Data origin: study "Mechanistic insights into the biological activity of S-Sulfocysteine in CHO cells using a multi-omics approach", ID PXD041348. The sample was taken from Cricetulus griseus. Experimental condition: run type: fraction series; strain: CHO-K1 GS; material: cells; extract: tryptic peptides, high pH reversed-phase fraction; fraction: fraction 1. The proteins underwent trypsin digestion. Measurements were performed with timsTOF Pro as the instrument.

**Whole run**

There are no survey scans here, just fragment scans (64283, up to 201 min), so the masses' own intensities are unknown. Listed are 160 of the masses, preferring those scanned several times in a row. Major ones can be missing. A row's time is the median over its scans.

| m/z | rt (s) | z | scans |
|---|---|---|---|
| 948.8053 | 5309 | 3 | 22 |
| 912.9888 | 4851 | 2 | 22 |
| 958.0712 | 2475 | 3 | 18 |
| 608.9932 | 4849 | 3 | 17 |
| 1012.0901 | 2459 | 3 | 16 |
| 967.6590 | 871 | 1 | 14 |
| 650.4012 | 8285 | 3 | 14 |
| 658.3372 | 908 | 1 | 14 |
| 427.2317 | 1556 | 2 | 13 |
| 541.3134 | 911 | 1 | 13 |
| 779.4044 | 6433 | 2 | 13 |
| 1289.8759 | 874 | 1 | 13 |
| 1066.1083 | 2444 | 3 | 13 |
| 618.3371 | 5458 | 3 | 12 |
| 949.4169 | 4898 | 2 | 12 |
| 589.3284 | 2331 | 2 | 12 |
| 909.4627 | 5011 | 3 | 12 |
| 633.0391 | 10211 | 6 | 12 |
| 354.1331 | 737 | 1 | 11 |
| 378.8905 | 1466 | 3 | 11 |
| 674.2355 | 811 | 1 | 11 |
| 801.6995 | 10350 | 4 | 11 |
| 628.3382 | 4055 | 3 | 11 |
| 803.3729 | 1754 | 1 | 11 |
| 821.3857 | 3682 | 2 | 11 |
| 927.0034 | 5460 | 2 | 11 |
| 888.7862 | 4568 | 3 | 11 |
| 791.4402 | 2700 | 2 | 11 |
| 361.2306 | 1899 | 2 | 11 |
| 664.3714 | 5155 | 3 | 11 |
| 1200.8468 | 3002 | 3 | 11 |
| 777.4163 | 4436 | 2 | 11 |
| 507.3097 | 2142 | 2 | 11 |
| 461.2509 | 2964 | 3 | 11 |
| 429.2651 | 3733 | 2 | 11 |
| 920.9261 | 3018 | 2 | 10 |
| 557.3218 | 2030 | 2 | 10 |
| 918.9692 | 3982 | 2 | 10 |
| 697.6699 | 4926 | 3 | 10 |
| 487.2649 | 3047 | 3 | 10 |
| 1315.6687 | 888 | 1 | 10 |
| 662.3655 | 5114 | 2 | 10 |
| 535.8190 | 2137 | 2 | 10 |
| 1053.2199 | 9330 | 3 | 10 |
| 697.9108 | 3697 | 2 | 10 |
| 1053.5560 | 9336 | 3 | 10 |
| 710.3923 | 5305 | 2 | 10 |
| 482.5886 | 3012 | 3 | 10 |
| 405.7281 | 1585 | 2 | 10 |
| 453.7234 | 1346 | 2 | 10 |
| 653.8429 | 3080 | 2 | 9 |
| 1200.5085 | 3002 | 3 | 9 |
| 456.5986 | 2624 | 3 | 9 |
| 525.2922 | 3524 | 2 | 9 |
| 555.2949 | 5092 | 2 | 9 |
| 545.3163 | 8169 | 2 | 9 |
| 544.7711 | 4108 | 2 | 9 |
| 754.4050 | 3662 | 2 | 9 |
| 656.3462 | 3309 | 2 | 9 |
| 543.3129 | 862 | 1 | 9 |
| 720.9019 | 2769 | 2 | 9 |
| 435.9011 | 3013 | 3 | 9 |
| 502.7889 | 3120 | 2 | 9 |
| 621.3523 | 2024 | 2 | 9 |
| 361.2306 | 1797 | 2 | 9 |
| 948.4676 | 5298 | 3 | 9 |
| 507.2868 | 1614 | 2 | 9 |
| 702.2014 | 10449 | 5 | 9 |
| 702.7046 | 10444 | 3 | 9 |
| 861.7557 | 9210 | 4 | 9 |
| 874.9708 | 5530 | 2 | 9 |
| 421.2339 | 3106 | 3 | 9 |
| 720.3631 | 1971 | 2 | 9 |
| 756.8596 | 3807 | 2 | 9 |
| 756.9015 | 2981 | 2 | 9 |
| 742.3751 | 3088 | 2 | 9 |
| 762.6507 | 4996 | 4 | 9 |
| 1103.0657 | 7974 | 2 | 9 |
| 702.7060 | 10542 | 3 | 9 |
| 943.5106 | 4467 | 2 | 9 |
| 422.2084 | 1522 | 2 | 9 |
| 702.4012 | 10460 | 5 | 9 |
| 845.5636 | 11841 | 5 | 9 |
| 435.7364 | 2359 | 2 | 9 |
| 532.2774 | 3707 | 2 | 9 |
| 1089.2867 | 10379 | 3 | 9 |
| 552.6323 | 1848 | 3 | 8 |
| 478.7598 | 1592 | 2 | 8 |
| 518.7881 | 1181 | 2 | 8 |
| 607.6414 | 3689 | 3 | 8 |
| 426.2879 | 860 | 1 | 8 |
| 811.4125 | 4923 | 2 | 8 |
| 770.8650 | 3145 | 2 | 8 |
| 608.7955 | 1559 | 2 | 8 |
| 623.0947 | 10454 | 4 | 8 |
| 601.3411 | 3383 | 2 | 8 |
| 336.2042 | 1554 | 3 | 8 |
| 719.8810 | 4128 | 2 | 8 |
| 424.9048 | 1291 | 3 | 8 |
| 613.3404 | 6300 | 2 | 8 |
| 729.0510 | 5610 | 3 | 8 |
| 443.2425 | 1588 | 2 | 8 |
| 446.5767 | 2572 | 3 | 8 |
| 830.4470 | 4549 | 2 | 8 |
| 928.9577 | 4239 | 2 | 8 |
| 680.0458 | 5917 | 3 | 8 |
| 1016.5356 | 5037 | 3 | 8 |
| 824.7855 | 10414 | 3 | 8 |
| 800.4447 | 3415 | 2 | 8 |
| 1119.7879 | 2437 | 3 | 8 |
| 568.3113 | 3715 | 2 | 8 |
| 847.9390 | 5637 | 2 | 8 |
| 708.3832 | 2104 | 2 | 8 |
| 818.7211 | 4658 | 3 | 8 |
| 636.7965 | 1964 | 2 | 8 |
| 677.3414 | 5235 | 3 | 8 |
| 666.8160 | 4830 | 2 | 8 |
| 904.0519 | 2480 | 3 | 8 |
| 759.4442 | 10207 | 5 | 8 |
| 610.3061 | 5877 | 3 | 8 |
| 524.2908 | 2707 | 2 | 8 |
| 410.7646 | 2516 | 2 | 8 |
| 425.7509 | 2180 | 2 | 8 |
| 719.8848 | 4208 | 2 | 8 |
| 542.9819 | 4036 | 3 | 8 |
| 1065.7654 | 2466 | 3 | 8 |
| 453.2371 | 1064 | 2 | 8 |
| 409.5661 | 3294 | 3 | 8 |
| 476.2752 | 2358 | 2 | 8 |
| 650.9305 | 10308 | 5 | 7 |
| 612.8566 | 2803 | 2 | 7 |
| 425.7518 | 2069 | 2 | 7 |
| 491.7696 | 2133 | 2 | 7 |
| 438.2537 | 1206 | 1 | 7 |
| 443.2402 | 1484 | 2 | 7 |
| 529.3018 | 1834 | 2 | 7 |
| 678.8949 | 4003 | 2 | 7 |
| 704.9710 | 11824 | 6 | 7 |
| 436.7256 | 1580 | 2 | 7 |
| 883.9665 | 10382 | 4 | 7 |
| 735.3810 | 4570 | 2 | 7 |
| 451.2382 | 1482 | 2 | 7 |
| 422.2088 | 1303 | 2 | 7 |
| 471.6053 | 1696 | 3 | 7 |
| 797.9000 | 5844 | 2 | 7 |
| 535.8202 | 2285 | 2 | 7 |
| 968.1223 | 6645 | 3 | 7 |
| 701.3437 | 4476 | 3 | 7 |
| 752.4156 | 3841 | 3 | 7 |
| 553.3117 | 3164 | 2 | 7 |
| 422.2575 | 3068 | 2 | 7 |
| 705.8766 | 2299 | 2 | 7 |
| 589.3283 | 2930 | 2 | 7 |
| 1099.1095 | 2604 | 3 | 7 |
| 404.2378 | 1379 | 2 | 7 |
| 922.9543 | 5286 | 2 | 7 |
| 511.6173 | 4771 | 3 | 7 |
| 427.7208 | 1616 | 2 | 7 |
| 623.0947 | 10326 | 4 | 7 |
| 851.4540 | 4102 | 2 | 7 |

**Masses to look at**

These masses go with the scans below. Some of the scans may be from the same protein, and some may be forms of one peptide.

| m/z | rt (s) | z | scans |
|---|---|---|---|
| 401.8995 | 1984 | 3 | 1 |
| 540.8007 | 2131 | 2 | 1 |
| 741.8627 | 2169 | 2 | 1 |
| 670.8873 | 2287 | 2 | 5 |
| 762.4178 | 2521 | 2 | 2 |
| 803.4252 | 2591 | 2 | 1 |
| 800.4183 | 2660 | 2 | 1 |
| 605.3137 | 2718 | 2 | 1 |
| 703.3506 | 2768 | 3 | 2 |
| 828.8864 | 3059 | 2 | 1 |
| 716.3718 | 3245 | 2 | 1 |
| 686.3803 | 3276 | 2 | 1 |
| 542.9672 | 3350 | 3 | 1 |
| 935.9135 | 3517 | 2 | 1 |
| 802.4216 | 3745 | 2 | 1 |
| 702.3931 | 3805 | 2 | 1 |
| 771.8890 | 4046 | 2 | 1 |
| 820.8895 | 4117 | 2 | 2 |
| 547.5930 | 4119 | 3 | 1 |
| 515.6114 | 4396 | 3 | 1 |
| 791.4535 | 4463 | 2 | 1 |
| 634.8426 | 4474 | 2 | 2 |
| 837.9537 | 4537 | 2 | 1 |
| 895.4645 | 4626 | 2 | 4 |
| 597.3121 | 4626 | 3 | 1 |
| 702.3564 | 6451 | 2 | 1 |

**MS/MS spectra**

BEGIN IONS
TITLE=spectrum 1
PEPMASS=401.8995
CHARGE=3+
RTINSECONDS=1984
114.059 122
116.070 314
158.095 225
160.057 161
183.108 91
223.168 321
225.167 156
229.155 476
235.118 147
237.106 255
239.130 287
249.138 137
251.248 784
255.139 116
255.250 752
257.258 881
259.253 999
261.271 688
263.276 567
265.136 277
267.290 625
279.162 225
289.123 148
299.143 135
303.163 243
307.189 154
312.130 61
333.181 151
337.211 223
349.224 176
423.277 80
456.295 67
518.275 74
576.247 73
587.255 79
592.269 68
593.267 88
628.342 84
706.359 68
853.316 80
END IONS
Fragment assignments:
456.295: y4
628.342: y6 +GD
158.095: y1-NH3
Suggested sequence: [+304.2071]-DRGDLAPR
Assignment confidence: 90%
From: Ribonuclease H2 subunit B (Rnaseh2b, A0A061IKH0)

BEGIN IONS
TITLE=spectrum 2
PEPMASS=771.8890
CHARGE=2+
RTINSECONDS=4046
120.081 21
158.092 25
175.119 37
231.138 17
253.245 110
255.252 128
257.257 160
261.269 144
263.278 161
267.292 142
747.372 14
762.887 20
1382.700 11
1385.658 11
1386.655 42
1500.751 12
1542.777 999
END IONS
Fragment assignments:
175.119: y1 +R
747.372: y6
158.092: y1-NH3
762.887: precursor-H2O²⁺
1542.777: precursor
120.081: immonium F
Suggested sequence: [+304.2071]-SFGAEEQEVSR
Assignment confidence: 60%
From: Antigen peptide transporter 2 (I79_013187, G3HQT1), if the peptide is right

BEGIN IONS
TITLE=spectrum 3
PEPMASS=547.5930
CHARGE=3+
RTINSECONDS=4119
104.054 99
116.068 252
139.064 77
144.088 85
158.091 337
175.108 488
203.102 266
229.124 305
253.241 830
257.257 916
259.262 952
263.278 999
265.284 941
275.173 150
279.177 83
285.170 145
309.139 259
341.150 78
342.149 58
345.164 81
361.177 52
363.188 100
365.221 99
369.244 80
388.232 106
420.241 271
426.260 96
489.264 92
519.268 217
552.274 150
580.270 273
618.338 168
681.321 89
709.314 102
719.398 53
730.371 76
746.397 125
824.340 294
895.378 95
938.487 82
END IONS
Fragment assignments:
388.232: y4
519.268: y5 +M
618.338: y6 +V
746.397: y7 +Q
420.241: b1 +[+304.2071]-D
580.270: b2 +C[+57.0215]
709.314: b3 +E
824.340: b4 +D
895.378: b5 +A
158.091: y1-NH3
552.274: a2
681.321: a3
104.054: immonium M
Suggested sequence: [+304.2071]-DC[+57.0215]EDAQVMAAAR
Assignment confidence: 99%
From: Antigen peptide transporter 2 (I79_013187, G3HQT1)

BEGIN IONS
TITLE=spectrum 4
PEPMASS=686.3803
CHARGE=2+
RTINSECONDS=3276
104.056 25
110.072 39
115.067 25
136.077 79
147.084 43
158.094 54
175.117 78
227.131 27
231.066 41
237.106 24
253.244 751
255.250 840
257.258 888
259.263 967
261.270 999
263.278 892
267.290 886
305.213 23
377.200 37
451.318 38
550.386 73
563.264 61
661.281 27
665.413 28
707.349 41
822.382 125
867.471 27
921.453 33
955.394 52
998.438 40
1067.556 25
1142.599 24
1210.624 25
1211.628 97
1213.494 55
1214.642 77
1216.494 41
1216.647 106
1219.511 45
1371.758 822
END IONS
Fragment assignments:
451.318: y1 +K[+304.2071]
550.386: y2 +V
665.413: y3 +D
867.471: y5 +SD
707.349: b4
822.382: b5 +D
921.453: b6 +V
1371.758: precursor
305.213: cleaved tag
Suggested sequence: [+304.2071]-AESDDVK[+304.2071]
Assignment confidence: 90%
From: SH3 domain-containing kinase-binding protein 1 (Cd2ap, A0A8C2QK57)

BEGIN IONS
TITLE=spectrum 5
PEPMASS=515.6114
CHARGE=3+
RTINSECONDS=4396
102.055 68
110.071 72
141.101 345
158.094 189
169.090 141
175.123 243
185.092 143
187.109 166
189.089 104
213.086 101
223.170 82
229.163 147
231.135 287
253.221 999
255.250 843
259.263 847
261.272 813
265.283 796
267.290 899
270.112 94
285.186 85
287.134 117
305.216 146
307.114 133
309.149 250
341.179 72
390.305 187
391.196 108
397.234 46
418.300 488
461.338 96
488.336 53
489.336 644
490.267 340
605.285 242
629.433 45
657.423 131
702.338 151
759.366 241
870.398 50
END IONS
Fragment assignments:
391.196: y3 +SER
490.267: y4 +V
605.285: y5 +D
702.338: y6 +P
759.366: y7 +G
418.300: b1 +[+304.2071]-I
489.336: b2 +A
657.423: b4 +PA
158.094: y1-NH3
287.134: y2-NH3
870.398: y8-H2O
390.305: a1
461.338: a2
629.433: a4
102.055: immonium E
305.216: cleaved tag
Suggested sequence: [+304.2071]-IAPAEGPDVSER
Assignment confidence: 99%
From: Insulin-like growth factor 2 mRNA-binding protein 2 (Igf2bp2, A0A9J7FV91)

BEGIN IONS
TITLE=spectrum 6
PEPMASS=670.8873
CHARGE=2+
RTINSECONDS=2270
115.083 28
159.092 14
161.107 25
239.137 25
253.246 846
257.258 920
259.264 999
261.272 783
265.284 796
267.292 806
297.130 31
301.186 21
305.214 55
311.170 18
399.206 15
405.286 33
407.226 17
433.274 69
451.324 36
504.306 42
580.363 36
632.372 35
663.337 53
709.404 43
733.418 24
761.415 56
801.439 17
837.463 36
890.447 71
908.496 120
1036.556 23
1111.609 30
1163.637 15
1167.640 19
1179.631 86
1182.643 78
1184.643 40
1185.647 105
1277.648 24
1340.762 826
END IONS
Fragment assignments:
451.324: y1 +K[+304.2071]
580.363: y2 +E
837.463: y5 +EAG
908.496: y6 +A
433.274: b1 +[+304.2071]-Q
504.306: b2 +A
761.415: b5 +EAG
890.447: b6 +E
405.286: a1
733.418: a5
1340.762: precursor
305.214: cleaved tag
Suggested sequence: [+304.2071]-QAEAGEK[+304.2071]
Assignment confidence: 85%
From: Bromodomain and PHD finger containing, 3 (A0A8C2LGU1)

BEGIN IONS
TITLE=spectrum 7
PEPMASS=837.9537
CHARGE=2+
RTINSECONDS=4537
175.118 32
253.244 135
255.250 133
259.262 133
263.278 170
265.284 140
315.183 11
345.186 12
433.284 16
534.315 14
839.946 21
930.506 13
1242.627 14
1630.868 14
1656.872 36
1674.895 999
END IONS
Fragment assignments:
175.118: y1 +R
1242.627: y11
534.315: b2 +[+304.2071]-QT
1674.895: precursor
Suggested sequence: [+304.2071]-QTPDENAEVIVR
Assignment confidence: 80%
From: Insulin-like growth factor 2 mRNA-binding protein 2 (Igf2bp2, A0A9J7FV91), if the peptide is right

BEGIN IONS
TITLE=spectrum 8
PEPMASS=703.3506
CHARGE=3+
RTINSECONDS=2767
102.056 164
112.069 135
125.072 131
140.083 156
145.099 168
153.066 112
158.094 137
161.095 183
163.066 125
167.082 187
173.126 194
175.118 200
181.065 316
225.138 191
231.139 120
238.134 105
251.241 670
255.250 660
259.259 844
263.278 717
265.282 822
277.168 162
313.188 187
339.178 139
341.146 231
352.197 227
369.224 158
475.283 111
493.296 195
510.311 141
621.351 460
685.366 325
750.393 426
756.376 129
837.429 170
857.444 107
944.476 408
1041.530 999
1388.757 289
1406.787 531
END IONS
Fragment assignments:
175.118: y1 +R
369.224: y3 +PP
685.366: y6 +TSQ
857.444: y8 +TA
944.476: y9 +S
1041.530: y10 +P
493.296: b2 +[+304.2071]-TS
621.351: b3 +Q
750.393: b4 +E
837.429: b5 +S
158.094: y1-NH3
352.197: y3-NH3
475.283: b2-H2O
102.056: immonium E
Suggested sequence: [+304.2071]-TSQESTEPSTATSQPPR
Assignment confidence: 99%
From: Transport and Golgi organization protein 6 homolog isoform X1 (Tango6, A0A8C2QCD8)

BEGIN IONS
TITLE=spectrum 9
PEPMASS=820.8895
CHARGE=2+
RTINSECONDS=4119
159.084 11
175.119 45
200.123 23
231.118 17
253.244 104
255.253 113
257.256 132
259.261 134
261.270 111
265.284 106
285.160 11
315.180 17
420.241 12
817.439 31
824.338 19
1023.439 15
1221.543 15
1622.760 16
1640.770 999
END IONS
Fragment assignments:
175.119: y1 +R
817.439: y8
1221.543: y11 +C[+57.0215]ED
420.241: b1 +[+304.2071]-D
824.338: b4 +C[+57.0215]ED
1023.439: b6 +AQ
1640.770: precursor
Suggested sequence: [+304.2071]-DC[+57.0215]EDAQVMAAAR
Assignment confidence: 90%
From: Antigen peptide transporter 2 (I79_013187, G3HQT1)

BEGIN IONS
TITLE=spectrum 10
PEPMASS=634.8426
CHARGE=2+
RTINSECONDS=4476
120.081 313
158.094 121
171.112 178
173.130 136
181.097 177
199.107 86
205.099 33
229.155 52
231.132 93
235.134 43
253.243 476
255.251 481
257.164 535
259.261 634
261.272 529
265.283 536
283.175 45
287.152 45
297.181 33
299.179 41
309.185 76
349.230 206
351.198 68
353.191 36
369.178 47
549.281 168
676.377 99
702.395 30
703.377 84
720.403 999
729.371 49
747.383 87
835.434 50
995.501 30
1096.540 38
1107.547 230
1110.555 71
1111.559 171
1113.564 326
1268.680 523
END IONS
Fragment assignments:
720.403: y6
835.434: y7 +D
549.281: b2 +[+304.2071]-ED
747.383: b4 +PT
995.501: b6 +FT
158.094: y1-NH3
257.164: y2-NH3
702.395: y6-H2O
703.377: y6-NH3
729.371: b4-H2O
1268.680: precursor
120.081: immonium F
Suggested sequence: [+304.2071]-EDPTFTVR
Assignment confidence: 99%
From: Elongation factor G, mitochondrial (Gfm1, G3I518)

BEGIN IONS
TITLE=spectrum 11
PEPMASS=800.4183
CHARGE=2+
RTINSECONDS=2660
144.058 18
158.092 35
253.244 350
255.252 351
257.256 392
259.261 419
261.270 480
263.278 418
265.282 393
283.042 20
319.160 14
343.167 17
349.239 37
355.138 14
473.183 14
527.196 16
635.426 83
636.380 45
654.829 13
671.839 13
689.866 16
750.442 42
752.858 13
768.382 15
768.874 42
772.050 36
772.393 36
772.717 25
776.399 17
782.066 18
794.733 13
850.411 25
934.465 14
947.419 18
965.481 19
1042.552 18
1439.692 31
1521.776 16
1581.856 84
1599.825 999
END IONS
Fragment assignments: no ion series assigned
Suggested sequence: unassigned

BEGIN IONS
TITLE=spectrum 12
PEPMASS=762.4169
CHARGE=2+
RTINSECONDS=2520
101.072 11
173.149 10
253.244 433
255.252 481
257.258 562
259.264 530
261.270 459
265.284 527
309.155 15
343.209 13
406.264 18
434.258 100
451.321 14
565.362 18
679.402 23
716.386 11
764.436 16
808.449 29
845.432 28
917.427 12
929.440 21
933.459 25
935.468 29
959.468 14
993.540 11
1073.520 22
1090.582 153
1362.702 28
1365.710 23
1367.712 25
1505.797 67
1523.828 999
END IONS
Fragment assignments:
451.321: y1 +K[+304.2071]
565.362: y2 +N
679.402: y3 +N
808.449: y4 +E
993.540: y6 +GQ
1090.582: y7 +P
434.258: b1 +[+304.2071]-E
716.386: b4 +PGQ
845.432: b5 +E
959.468: b6 +N
1073.520: b7 +N
406.264: a1
1523.828: precursor
101.072: immonium Q
Suggested sequence: [+304.2071]-EPGQENNK[+304.2071]
Assignment confidence: 90%
From: Antigen peptide transporter 2 (I79_013187, G3HQT1)

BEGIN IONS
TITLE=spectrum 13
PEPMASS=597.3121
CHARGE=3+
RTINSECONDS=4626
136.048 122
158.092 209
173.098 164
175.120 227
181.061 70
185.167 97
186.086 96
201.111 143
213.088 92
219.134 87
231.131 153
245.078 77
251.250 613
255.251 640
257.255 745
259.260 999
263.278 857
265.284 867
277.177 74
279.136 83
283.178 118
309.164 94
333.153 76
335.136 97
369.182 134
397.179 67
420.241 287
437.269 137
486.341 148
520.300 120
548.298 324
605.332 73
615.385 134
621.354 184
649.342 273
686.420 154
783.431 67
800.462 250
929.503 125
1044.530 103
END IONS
Fragment assignments:
175.120: y1 +R
486.341: y4 +VIV
615.385: y5 +E
686.420: y6 +A
800.462: y7 +N
929.503: y8 +E
1044.530: y9 +D
420.241: b1 +[+304.2071]-D
548.298: b2 +Q
649.342: b3 +T
158.092: y1-NH3
783.431: y7-NH3
520.300: a2
621.354: a3
Suggested sequence: [+304.2071]-DQTPDENAEVIVR
Assignment confidence: 99%
From: Insulin-like growth factor 2 mRNA-binding protein 2 (Igf2bp2, A0A9J7FV91)

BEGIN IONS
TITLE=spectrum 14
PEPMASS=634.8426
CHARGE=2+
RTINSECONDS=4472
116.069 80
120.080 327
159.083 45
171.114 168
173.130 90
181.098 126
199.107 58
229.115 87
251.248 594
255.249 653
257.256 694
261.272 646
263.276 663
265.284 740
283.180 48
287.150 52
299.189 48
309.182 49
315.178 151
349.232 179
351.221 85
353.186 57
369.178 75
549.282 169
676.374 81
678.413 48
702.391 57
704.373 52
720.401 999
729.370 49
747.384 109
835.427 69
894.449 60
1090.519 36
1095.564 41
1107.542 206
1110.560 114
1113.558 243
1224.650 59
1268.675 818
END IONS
Same precursor as scan 10 and at about the same time. Recurring here: scan 10's b2, b4, y6 and y7.
Fragment assignments:
720.401: y6
835.427: y7 +D
549.282: b2 +[+304.2071]-ED
747.384: b4 +PT
894.449: b5 +F
702.391: y6-H2O
729.370: b4-H2O
1268.675: precursor
120.080: immonium F
Suggested sequence: [+304.2071]-EDPTFTVR
Assignment confidence: 98%
From: Elongation factor G, mitochondrial (Gfm1, G3I518)

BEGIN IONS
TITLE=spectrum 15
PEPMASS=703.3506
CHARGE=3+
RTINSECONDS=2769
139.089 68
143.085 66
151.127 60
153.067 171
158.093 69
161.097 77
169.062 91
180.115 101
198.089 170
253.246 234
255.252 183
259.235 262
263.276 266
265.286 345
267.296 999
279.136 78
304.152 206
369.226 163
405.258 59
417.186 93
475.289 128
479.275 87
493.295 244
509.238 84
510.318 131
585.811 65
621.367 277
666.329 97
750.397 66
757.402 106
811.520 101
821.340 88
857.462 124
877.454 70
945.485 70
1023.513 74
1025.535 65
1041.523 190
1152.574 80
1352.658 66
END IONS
Same precursor as scan 8 and at about the same time. The peaks in common include scan 8's b2, b4, y3, y8 and y10.
Fragment assignments:
369.226: y3 +PPR
857.462: y8
1041.523: y10 +PS
493.295: b2 +[+304.2071]-TS
750.397: b4 +QE
1352.658: b10
158.093: y1-NH3
479.275: y4-H2O
1023.513: y10-H2O
1152.574: y11-H2O
475.289: b2-H2O
Suggested sequence: [+304.2071]-TSQESTEPSTATSQPPR
Assignment confidence: 90%
From: Transport and Golgi organization protein 6 homolog isoform X1 (Tango6, A0A8C2QCD8)

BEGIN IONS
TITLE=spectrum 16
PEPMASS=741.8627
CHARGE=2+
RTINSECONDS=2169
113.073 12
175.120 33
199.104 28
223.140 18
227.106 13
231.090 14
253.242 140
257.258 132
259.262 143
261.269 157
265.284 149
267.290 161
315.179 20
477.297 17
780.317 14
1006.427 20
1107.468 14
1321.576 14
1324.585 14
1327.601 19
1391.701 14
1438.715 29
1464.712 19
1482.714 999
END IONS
Fragment assignments:
175.120: y1 +R
780.317: y7
1006.427: y9 +PE
1107.468: y10 +T
477.297: b2 +[+304.2071]-AT
1482.714: precursor
Suggested sequence: [+304.2071]-ATPEGTSEAC[+57.0215]R
Assignment confidence: 85%
From: Insulin-like growth factor 2 mRNA-binding protein 2 (Igf2bp2, A0A9J7FV91)

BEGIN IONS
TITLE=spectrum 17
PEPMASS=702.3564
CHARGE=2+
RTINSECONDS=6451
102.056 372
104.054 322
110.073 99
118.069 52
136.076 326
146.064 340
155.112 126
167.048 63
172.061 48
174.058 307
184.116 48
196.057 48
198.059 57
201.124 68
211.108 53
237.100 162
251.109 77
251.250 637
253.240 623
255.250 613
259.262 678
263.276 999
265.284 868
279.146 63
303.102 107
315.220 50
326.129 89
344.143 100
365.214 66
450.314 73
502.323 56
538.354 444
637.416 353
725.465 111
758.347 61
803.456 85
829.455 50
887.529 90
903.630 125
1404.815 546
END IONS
Fragment assignments:
538.354: y2 +SK[+304.2071]
637.416: y3 +V
887.529: y5 +YS
174.058: b1 +[+42.0106]-M
303.102: b2 +E
146.064: a1
102.056: immonium E
104.054: immonium M
136.076: immonium Y
Suggested sequence: [+42.0106]-MEVDYSVSK[+304.2071]
Assignment confidence: 99%
From: Insulin-like growth factor 2 mRNA-binding protein 2 (Igf2bp2, A0A9J7FV91)

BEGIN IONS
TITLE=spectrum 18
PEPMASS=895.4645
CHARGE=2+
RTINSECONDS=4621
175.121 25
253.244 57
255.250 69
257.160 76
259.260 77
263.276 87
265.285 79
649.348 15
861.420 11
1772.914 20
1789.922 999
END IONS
Fragment assignments:
175.121: y1 +R
649.348: b3 +[+304.2071]-DQT
861.420: b5 +PD
257.160: y2-NH3
1789.922: precursor
Suggested sequence: [+304.2071]-DQTPDENAEVIVR
Assignment confidence: 90%
From: Insulin-like growth factor 2 mRNA-binding protein 2 (Igf2bp2, A0A9J7FV91)

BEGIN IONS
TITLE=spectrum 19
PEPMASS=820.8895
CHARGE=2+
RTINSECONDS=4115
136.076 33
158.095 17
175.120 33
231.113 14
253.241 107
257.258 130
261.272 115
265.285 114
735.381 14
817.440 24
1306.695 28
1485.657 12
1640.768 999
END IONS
Fragment assignments:
175.120: y1 +R
817.440: y8
158.095: y1-NH3
1640.768: precursor
Suggested sequence: [+304.2071]-DC[+57.0215]EDAQVMAAAR
Assignment confidence: 60%
From: Antigen peptide transporter 2 (I79_013187, G3HQT1), if the peptide is right

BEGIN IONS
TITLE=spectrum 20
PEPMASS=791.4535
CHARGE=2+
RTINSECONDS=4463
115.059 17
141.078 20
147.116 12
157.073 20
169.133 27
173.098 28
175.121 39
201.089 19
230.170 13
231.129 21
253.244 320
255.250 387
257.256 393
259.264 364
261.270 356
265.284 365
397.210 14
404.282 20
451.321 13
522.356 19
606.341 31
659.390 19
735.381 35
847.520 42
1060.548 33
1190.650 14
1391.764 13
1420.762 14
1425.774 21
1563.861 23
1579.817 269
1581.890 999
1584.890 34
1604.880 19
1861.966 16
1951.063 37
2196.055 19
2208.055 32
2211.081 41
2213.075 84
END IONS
Fragment assignments:
451.321: y1 +K[+304.2071]
522.356: y2 +A
847.520: y5 +PVE
404.282: b1 +[+304.2071]-V
606.341: b3 +SD
735.381: b4 +E
1060.548: b7 +PVE
1581.890: precursor
Suggested sequence: [+304.2071]-VSDEPVEAK[+304.2071]
Assignment confidence: 90%
From: Ribonuclease H2 subunit B (Rnaseh2b, A0A061IKH0)

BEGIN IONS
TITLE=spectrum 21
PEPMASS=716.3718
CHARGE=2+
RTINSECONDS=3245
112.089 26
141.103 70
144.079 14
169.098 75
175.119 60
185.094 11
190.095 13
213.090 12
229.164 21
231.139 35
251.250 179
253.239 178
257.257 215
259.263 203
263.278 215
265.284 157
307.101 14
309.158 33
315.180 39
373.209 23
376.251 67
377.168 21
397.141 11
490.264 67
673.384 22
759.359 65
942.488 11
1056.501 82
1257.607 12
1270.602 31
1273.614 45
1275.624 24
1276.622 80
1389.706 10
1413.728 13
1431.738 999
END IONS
Compared with scan 5, this peptide measures about 113.08 Da lighter. The peaks in common include that scan's y4 and y7. Shifted by that mass: that scan's b2 to 376.251 (b1 here).
Fragment assignments:
175.119: y1 +R
490.264: y4 +VSE
759.359: y7 +GPD
1056.501: y10 +PAE
376.251: b1 +[+304.2071]-A
673.384: b4 +PAE
942.488: b7 +GPD
1257.607: b10 +VSE
1431.738: precursor
Suggested sequence: [+304.2071]-APAEGPDVSER
Assignment confidence: 65%
From: Insulin-like growth factor 2 mRNA-binding protein 2 (Igf2bp2, A0A9J7FV91), if the peptide is right

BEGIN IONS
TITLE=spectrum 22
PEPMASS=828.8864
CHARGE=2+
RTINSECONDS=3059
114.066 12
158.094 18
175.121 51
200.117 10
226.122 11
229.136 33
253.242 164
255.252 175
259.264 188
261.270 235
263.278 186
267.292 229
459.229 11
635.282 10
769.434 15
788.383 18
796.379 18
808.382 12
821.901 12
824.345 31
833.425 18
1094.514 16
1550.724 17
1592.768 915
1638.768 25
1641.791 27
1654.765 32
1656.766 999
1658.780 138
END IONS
Relative to scan 9, this peptide measures about 15.99 Da heavier. Recurring here: that scan's b4 and y1. Shifted by that mass: that scan's y8 to 833.425.
Fragment assignments:
175.121: y1 +R
833.425: y8
824.345: b4
158.094: y1-NH3
769.434: y8-CH4SO
1656.766: precursor
Suggested sequence: [+304.2071]-DC[+57.0215]EDAQVM[+15.9949]AAAR
Assignment confidence: 60%
From: Antigen peptide transporter 2 (I79_013187, G3HQT1), if the peptide is right

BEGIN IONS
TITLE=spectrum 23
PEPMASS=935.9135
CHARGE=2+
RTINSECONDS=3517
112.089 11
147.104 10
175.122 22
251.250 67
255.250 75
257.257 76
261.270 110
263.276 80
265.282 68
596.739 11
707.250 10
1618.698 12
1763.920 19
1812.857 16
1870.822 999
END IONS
Fragment assignments:
175.122: y1 +R
1870.822: precursor
Suggested sequence: [+304.2071]-C[+57.0215]ETDINEC[+57.0215]DTPGR
Assignment confidence: 60%
From: Neurogenic locus notch homolog protein 2 (Notch2, A0A8C2M4H1), if the peptide is right

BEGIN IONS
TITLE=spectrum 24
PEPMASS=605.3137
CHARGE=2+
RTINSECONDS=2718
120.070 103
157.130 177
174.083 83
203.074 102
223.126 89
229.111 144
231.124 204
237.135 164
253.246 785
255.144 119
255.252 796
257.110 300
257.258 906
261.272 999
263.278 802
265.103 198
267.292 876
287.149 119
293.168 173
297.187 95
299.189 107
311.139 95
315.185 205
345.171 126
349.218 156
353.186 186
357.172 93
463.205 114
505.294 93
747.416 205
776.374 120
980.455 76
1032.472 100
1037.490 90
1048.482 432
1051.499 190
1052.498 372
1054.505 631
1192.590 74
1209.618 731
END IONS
Fragment assignments:
463.205: y3 +QC[+57.0215]R
776.374: y6 +ALE
505.294: b2 +[+304.2071]-EA
747.416: b4 +LE
1209.618: precursor
Suggested sequence: [+304.2071]-EALEQC[+57.0215]R
Assignment confidence: 90%
From: Antigen peptide transporter 2 (I79_013187, G3HQT1)

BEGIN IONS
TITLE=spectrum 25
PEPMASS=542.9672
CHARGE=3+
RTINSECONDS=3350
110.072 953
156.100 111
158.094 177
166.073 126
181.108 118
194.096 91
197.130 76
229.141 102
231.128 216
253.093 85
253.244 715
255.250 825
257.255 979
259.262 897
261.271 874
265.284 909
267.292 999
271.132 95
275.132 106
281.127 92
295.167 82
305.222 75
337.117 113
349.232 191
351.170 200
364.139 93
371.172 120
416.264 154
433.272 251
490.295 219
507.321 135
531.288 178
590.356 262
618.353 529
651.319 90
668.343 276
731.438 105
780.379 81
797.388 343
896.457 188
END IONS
Fragment assignments:
416.264: y3 +QLR
531.288: y4 +D
668.343: y5 +H
797.388: y6 +E
896.457: y7 +V
433.272: b1 +[+304.2071]-Q
490.295: b2 +G
618.353: b3 +Q
731.438: b4 +L
158.094: y1-NH3
651.319: y5-NH3
590.356: a3
110.072: immonium H
Suggested sequence: [+304.2071]-QGQLVEHDQLR
Assignment confidence: 99%
From: Antigen peptide transporter 2 (I79_013187, G3HQT1)

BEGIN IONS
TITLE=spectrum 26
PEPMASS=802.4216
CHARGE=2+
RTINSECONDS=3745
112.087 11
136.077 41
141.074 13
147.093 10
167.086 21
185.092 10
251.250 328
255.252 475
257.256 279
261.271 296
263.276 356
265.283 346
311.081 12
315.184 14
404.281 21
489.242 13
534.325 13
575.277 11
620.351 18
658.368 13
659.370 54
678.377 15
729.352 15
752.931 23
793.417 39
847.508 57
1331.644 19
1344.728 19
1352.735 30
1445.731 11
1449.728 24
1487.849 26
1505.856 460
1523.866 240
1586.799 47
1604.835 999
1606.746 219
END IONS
Fragment assignments: no ion series assigned
Suggested sequence: unidentified

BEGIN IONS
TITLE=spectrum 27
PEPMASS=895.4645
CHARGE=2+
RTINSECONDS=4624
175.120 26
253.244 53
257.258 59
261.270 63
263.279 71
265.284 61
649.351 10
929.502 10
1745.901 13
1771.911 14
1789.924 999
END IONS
The same neutral mass as scan 13, at another charge and at about the same time. Recurring here: that scan's b3, y1 and y8.
Fragment assignments:
175.120: y1 +R
929.502: y8
649.351: b3 +[+304.2071]-DQT
1789.924: precursor
Suggested sequence: [+304.2071]-DQTPDENAEVIVR
Assignment confidence: 90%
From: Insulin-like growth factor 2 mRNA-binding protein 2 (Igf2bp2, A0A9J7FV91)

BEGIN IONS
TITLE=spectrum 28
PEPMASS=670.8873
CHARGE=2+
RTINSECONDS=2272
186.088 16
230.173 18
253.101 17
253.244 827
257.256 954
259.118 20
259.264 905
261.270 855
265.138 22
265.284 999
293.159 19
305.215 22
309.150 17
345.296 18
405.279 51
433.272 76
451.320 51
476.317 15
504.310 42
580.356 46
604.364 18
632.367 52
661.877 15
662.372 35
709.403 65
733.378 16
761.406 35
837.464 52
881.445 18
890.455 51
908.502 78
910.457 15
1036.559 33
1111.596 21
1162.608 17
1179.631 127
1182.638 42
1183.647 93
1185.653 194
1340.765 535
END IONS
The same precursor as scan 6 and at about the same time. Recurring here: that scan's b1, b2, b5, b6, y1, y5 and y6.
Fragment assignments:
451.320: y1 +K[+304.2071]
837.464: y5
908.502: y6 +A
433.272: b1 +[+304.2071]-Q
504.310: b2 +A
761.406: b5 +EAG
890.455: b6 +E
405.279: a1
476.317: a2
661.877: precursor-H2O²⁺
662.372: precursor-NH3²⁺
1340.765: precursor
305.215: cleaved tag
Suggested sequence: [+304.2071]-QAEAGEK[+304.2071]
Assignment confidence: 85%
Runners-up: [+304.2071]-QAEDAAK[+304.2071] [5%]
The evidence is split between these peptides.
From: Bromodomain and PHD finger containing, 3 (A0A8C2LGU1)

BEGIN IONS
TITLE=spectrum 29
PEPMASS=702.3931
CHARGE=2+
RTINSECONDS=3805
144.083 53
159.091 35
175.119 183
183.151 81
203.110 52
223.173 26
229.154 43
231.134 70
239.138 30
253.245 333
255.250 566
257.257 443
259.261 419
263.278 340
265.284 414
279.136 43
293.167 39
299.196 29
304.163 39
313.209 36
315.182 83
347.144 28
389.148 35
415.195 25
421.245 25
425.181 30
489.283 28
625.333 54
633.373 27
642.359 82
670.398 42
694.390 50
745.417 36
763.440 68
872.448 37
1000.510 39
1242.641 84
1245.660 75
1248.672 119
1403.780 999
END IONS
Fragment assignments:
175.119: y1 +R
304.163: y2 +E
642.359: y5 +PLQ
872.448: y7 +TE
1000.510: y8 +Q
415.195: y3-NH3
625.333: y5-NH3
1403.780: precursor
Suggested sequence: [+304.2071]-VQTEPLQER
Assignment confidence: 90%
From: DNA mismatch repair protein MSH3 (Msh3, A0A9J7FHA3)

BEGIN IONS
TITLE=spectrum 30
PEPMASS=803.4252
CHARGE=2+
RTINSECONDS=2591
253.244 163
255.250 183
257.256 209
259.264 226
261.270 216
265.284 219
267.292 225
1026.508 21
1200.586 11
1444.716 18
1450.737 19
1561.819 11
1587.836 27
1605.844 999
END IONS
Fragment assignments:
1200.586: y8
1026.508: b7
1605.844: precursor
Suggested sequence: [+304.2071]-TSSSETEEK[+304.2071]
Assignment confidence: 90%
From: SH3 domain-containing kinase-binding protein 1 (Cd2ap, A0A8C2QK57)

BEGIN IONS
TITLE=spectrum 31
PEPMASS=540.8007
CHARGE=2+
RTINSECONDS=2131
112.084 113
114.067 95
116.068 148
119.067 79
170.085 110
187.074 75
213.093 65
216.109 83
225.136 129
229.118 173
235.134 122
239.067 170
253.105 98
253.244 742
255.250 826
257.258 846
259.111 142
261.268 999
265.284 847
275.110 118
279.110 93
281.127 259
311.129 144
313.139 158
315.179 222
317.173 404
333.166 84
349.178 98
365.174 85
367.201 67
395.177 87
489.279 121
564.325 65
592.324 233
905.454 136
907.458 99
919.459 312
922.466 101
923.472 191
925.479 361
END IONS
Fragment assignments:
489.279: y4
592.324: b3 +[+304.2071]-TGE
564.325: a3
Suggested sequence: [+304.2071]-TGELNSR
Assignment confidence: 60%
From: Antigen peptide transporter 2 (I79_013187, G3HQT1), if the peptide is right

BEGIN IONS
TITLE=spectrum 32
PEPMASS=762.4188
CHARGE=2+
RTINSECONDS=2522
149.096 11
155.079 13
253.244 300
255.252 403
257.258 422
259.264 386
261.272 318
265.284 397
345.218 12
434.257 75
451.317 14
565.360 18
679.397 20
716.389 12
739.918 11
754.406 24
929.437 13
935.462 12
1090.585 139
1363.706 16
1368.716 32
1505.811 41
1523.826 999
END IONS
Same precursor as scan 12 and at about the same time. The peaks in common include scan 12's b1, b4, y1, y2, y3 and y7.
Fragment assignments:
451.317: y1 +K[+304.2071]
565.360: y2 +N
679.397: y3 +N
1090.585: y7
434.257: b1 +[+304.2071]-E
716.389: b4 +PGQ
1523.826: precursor
Suggested sequence: [+304.2071]-EPGQENNK[+304.2071]
Assignment confidence: 90%
From: Antigen peptide transporter 2 (I79_013187, G3HQT1)

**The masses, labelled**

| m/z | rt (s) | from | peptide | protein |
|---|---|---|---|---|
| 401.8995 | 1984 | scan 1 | [+304.2071]-DRGDLAPR | Rnaseh2b |
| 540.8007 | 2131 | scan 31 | [+304.2071]-TGELNSR (uncertain) | Antigen peptide transporter 2 (G3HQT1), if the peptide is right |
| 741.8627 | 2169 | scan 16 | [+304.2071]-ATPEGTSEAC[+57.0215]R | Igf2bp2 |
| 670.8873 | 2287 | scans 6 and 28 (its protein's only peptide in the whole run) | [+304.2071]-QAEAGEK[+304.2071] | Bromodomain and PHD finger containing, 3 (A0A8C2LGU1) (rests on one peptide) |
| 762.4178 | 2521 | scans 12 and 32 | [+304.2071]-EPGQENNK[+304.2071] | Antigen peptide transporter 2 (G3HQT1) |
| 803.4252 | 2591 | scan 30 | [+304.2071]-TSSSETEEK[+304.2071] | Cd2ap |
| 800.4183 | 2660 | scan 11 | unlabelled | - |
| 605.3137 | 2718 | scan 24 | [+304.2071]-EALEQC[+57.0215]R | Antigen peptide transporter 2 (G3HQT1) |
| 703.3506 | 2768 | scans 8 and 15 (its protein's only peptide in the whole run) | [+304.2071]-TSQESTEPSTATSQPPR | Tango6 (rests on one peptide) |
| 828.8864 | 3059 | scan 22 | [+304.2071]-DC[+57.0215]EDAQVM[+15.9949]AAAR (uncertain) | Antigen peptide transporter 2 (G3HQT1), if the peptide is right |
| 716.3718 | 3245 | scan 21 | [+304.2071]-APAEGPDVSER (uncertain) | Igf2bp2, if the peptide is right |
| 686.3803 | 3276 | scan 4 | [+304.2071]-AESDDVK[+304.2071] | Cd2ap |
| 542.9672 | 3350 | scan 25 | [+304.2071]-QGQLVEHDQLR | Antigen peptide transporter 2 (G3HQT1) |
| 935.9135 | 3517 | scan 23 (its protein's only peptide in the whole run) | [+304.2071]-C[+57.0215]ETDINEC[+57.0215]DTPGR (uncertain) | Notch2, if the peptide is right (rests on one peptide) |
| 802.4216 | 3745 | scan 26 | unlabelled | - |
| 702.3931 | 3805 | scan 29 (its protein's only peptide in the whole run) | [+304.2071]-VQTEPLQER | Msh3 (rests on one peptide) |
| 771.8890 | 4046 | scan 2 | [+304.2071]-SFGAEEQEVSR (uncertain) | Antigen peptide transporter 2 (G3HQT1), if the peptide is right |
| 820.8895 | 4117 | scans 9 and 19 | [+304.2071]-DC[+57.0215]EDAQVMAAAR | Antigen peptide transporter 2 (G3HQT1) |
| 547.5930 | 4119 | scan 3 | [+304.2071]-DC[+57.0215]EDAQVMAAAR | Antigen peptide transporter 2 (G3HQT1) |
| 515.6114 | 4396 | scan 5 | [+304.2071]-IAPAEGPDVSER | Igf2bp2 |
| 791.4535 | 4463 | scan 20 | [+304.2071]-VSDEPVEAK[+304.2071] | Rnaseh2b |
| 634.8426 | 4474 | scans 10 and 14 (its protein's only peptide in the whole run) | [+304.2071]-EDPTFTVR | Gfm1 (rests on one peptide) |
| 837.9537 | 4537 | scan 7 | [+304.2071]-QTPDENAEVIVR (uncertain) | Igf2bp2, if the peptide is right |
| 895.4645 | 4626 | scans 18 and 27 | [+304.2071]-DQTPDENAEVIVR | Igf2bp2 |
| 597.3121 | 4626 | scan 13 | [+304.2071]-DQTPDENAEVIVR | Igf2bp2 |
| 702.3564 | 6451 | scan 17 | [+42.0106]-MEVDYSVSK[+304.2071] | Igf2bp2 |

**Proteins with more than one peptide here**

- Scans 1 and 20: 2 peptides of Ribonuclease H2 subunit B (Rnaseh2b, A0A061IKH0). These scans cover residues 6-13 and 247-255 of its 307 residues.
- Scans 3, 9, 12, 24, 25 and 32: 4 peptides of Antigen peptide transporter 2 (I79_013187, G3HQT1). These scans cover residues 128-135, 357-363, 570-581 and 677-687 of its 703 residues. Scans 2, 19, 22 and 31 may belong here too.
- Scans 4 and 30: 2 peptides of SH3 domain-containing kinase-binding protein 1 (Cd2ap, A0A8C2QK57). These scans cover residues 231-239 and 571-577 of its 637 residues.
- Scans 5, 13, 16, 17, 18 and 27: 4 peptides of Insulin-like growth factor 2 mRNA-binding protein 2 (Igf2bp2, A0A9J7FV91). These scans cover residues 69-77, 245-255, 484-495 and 569-581 of its 620 residues. Scans 7 and 21 may belong here too.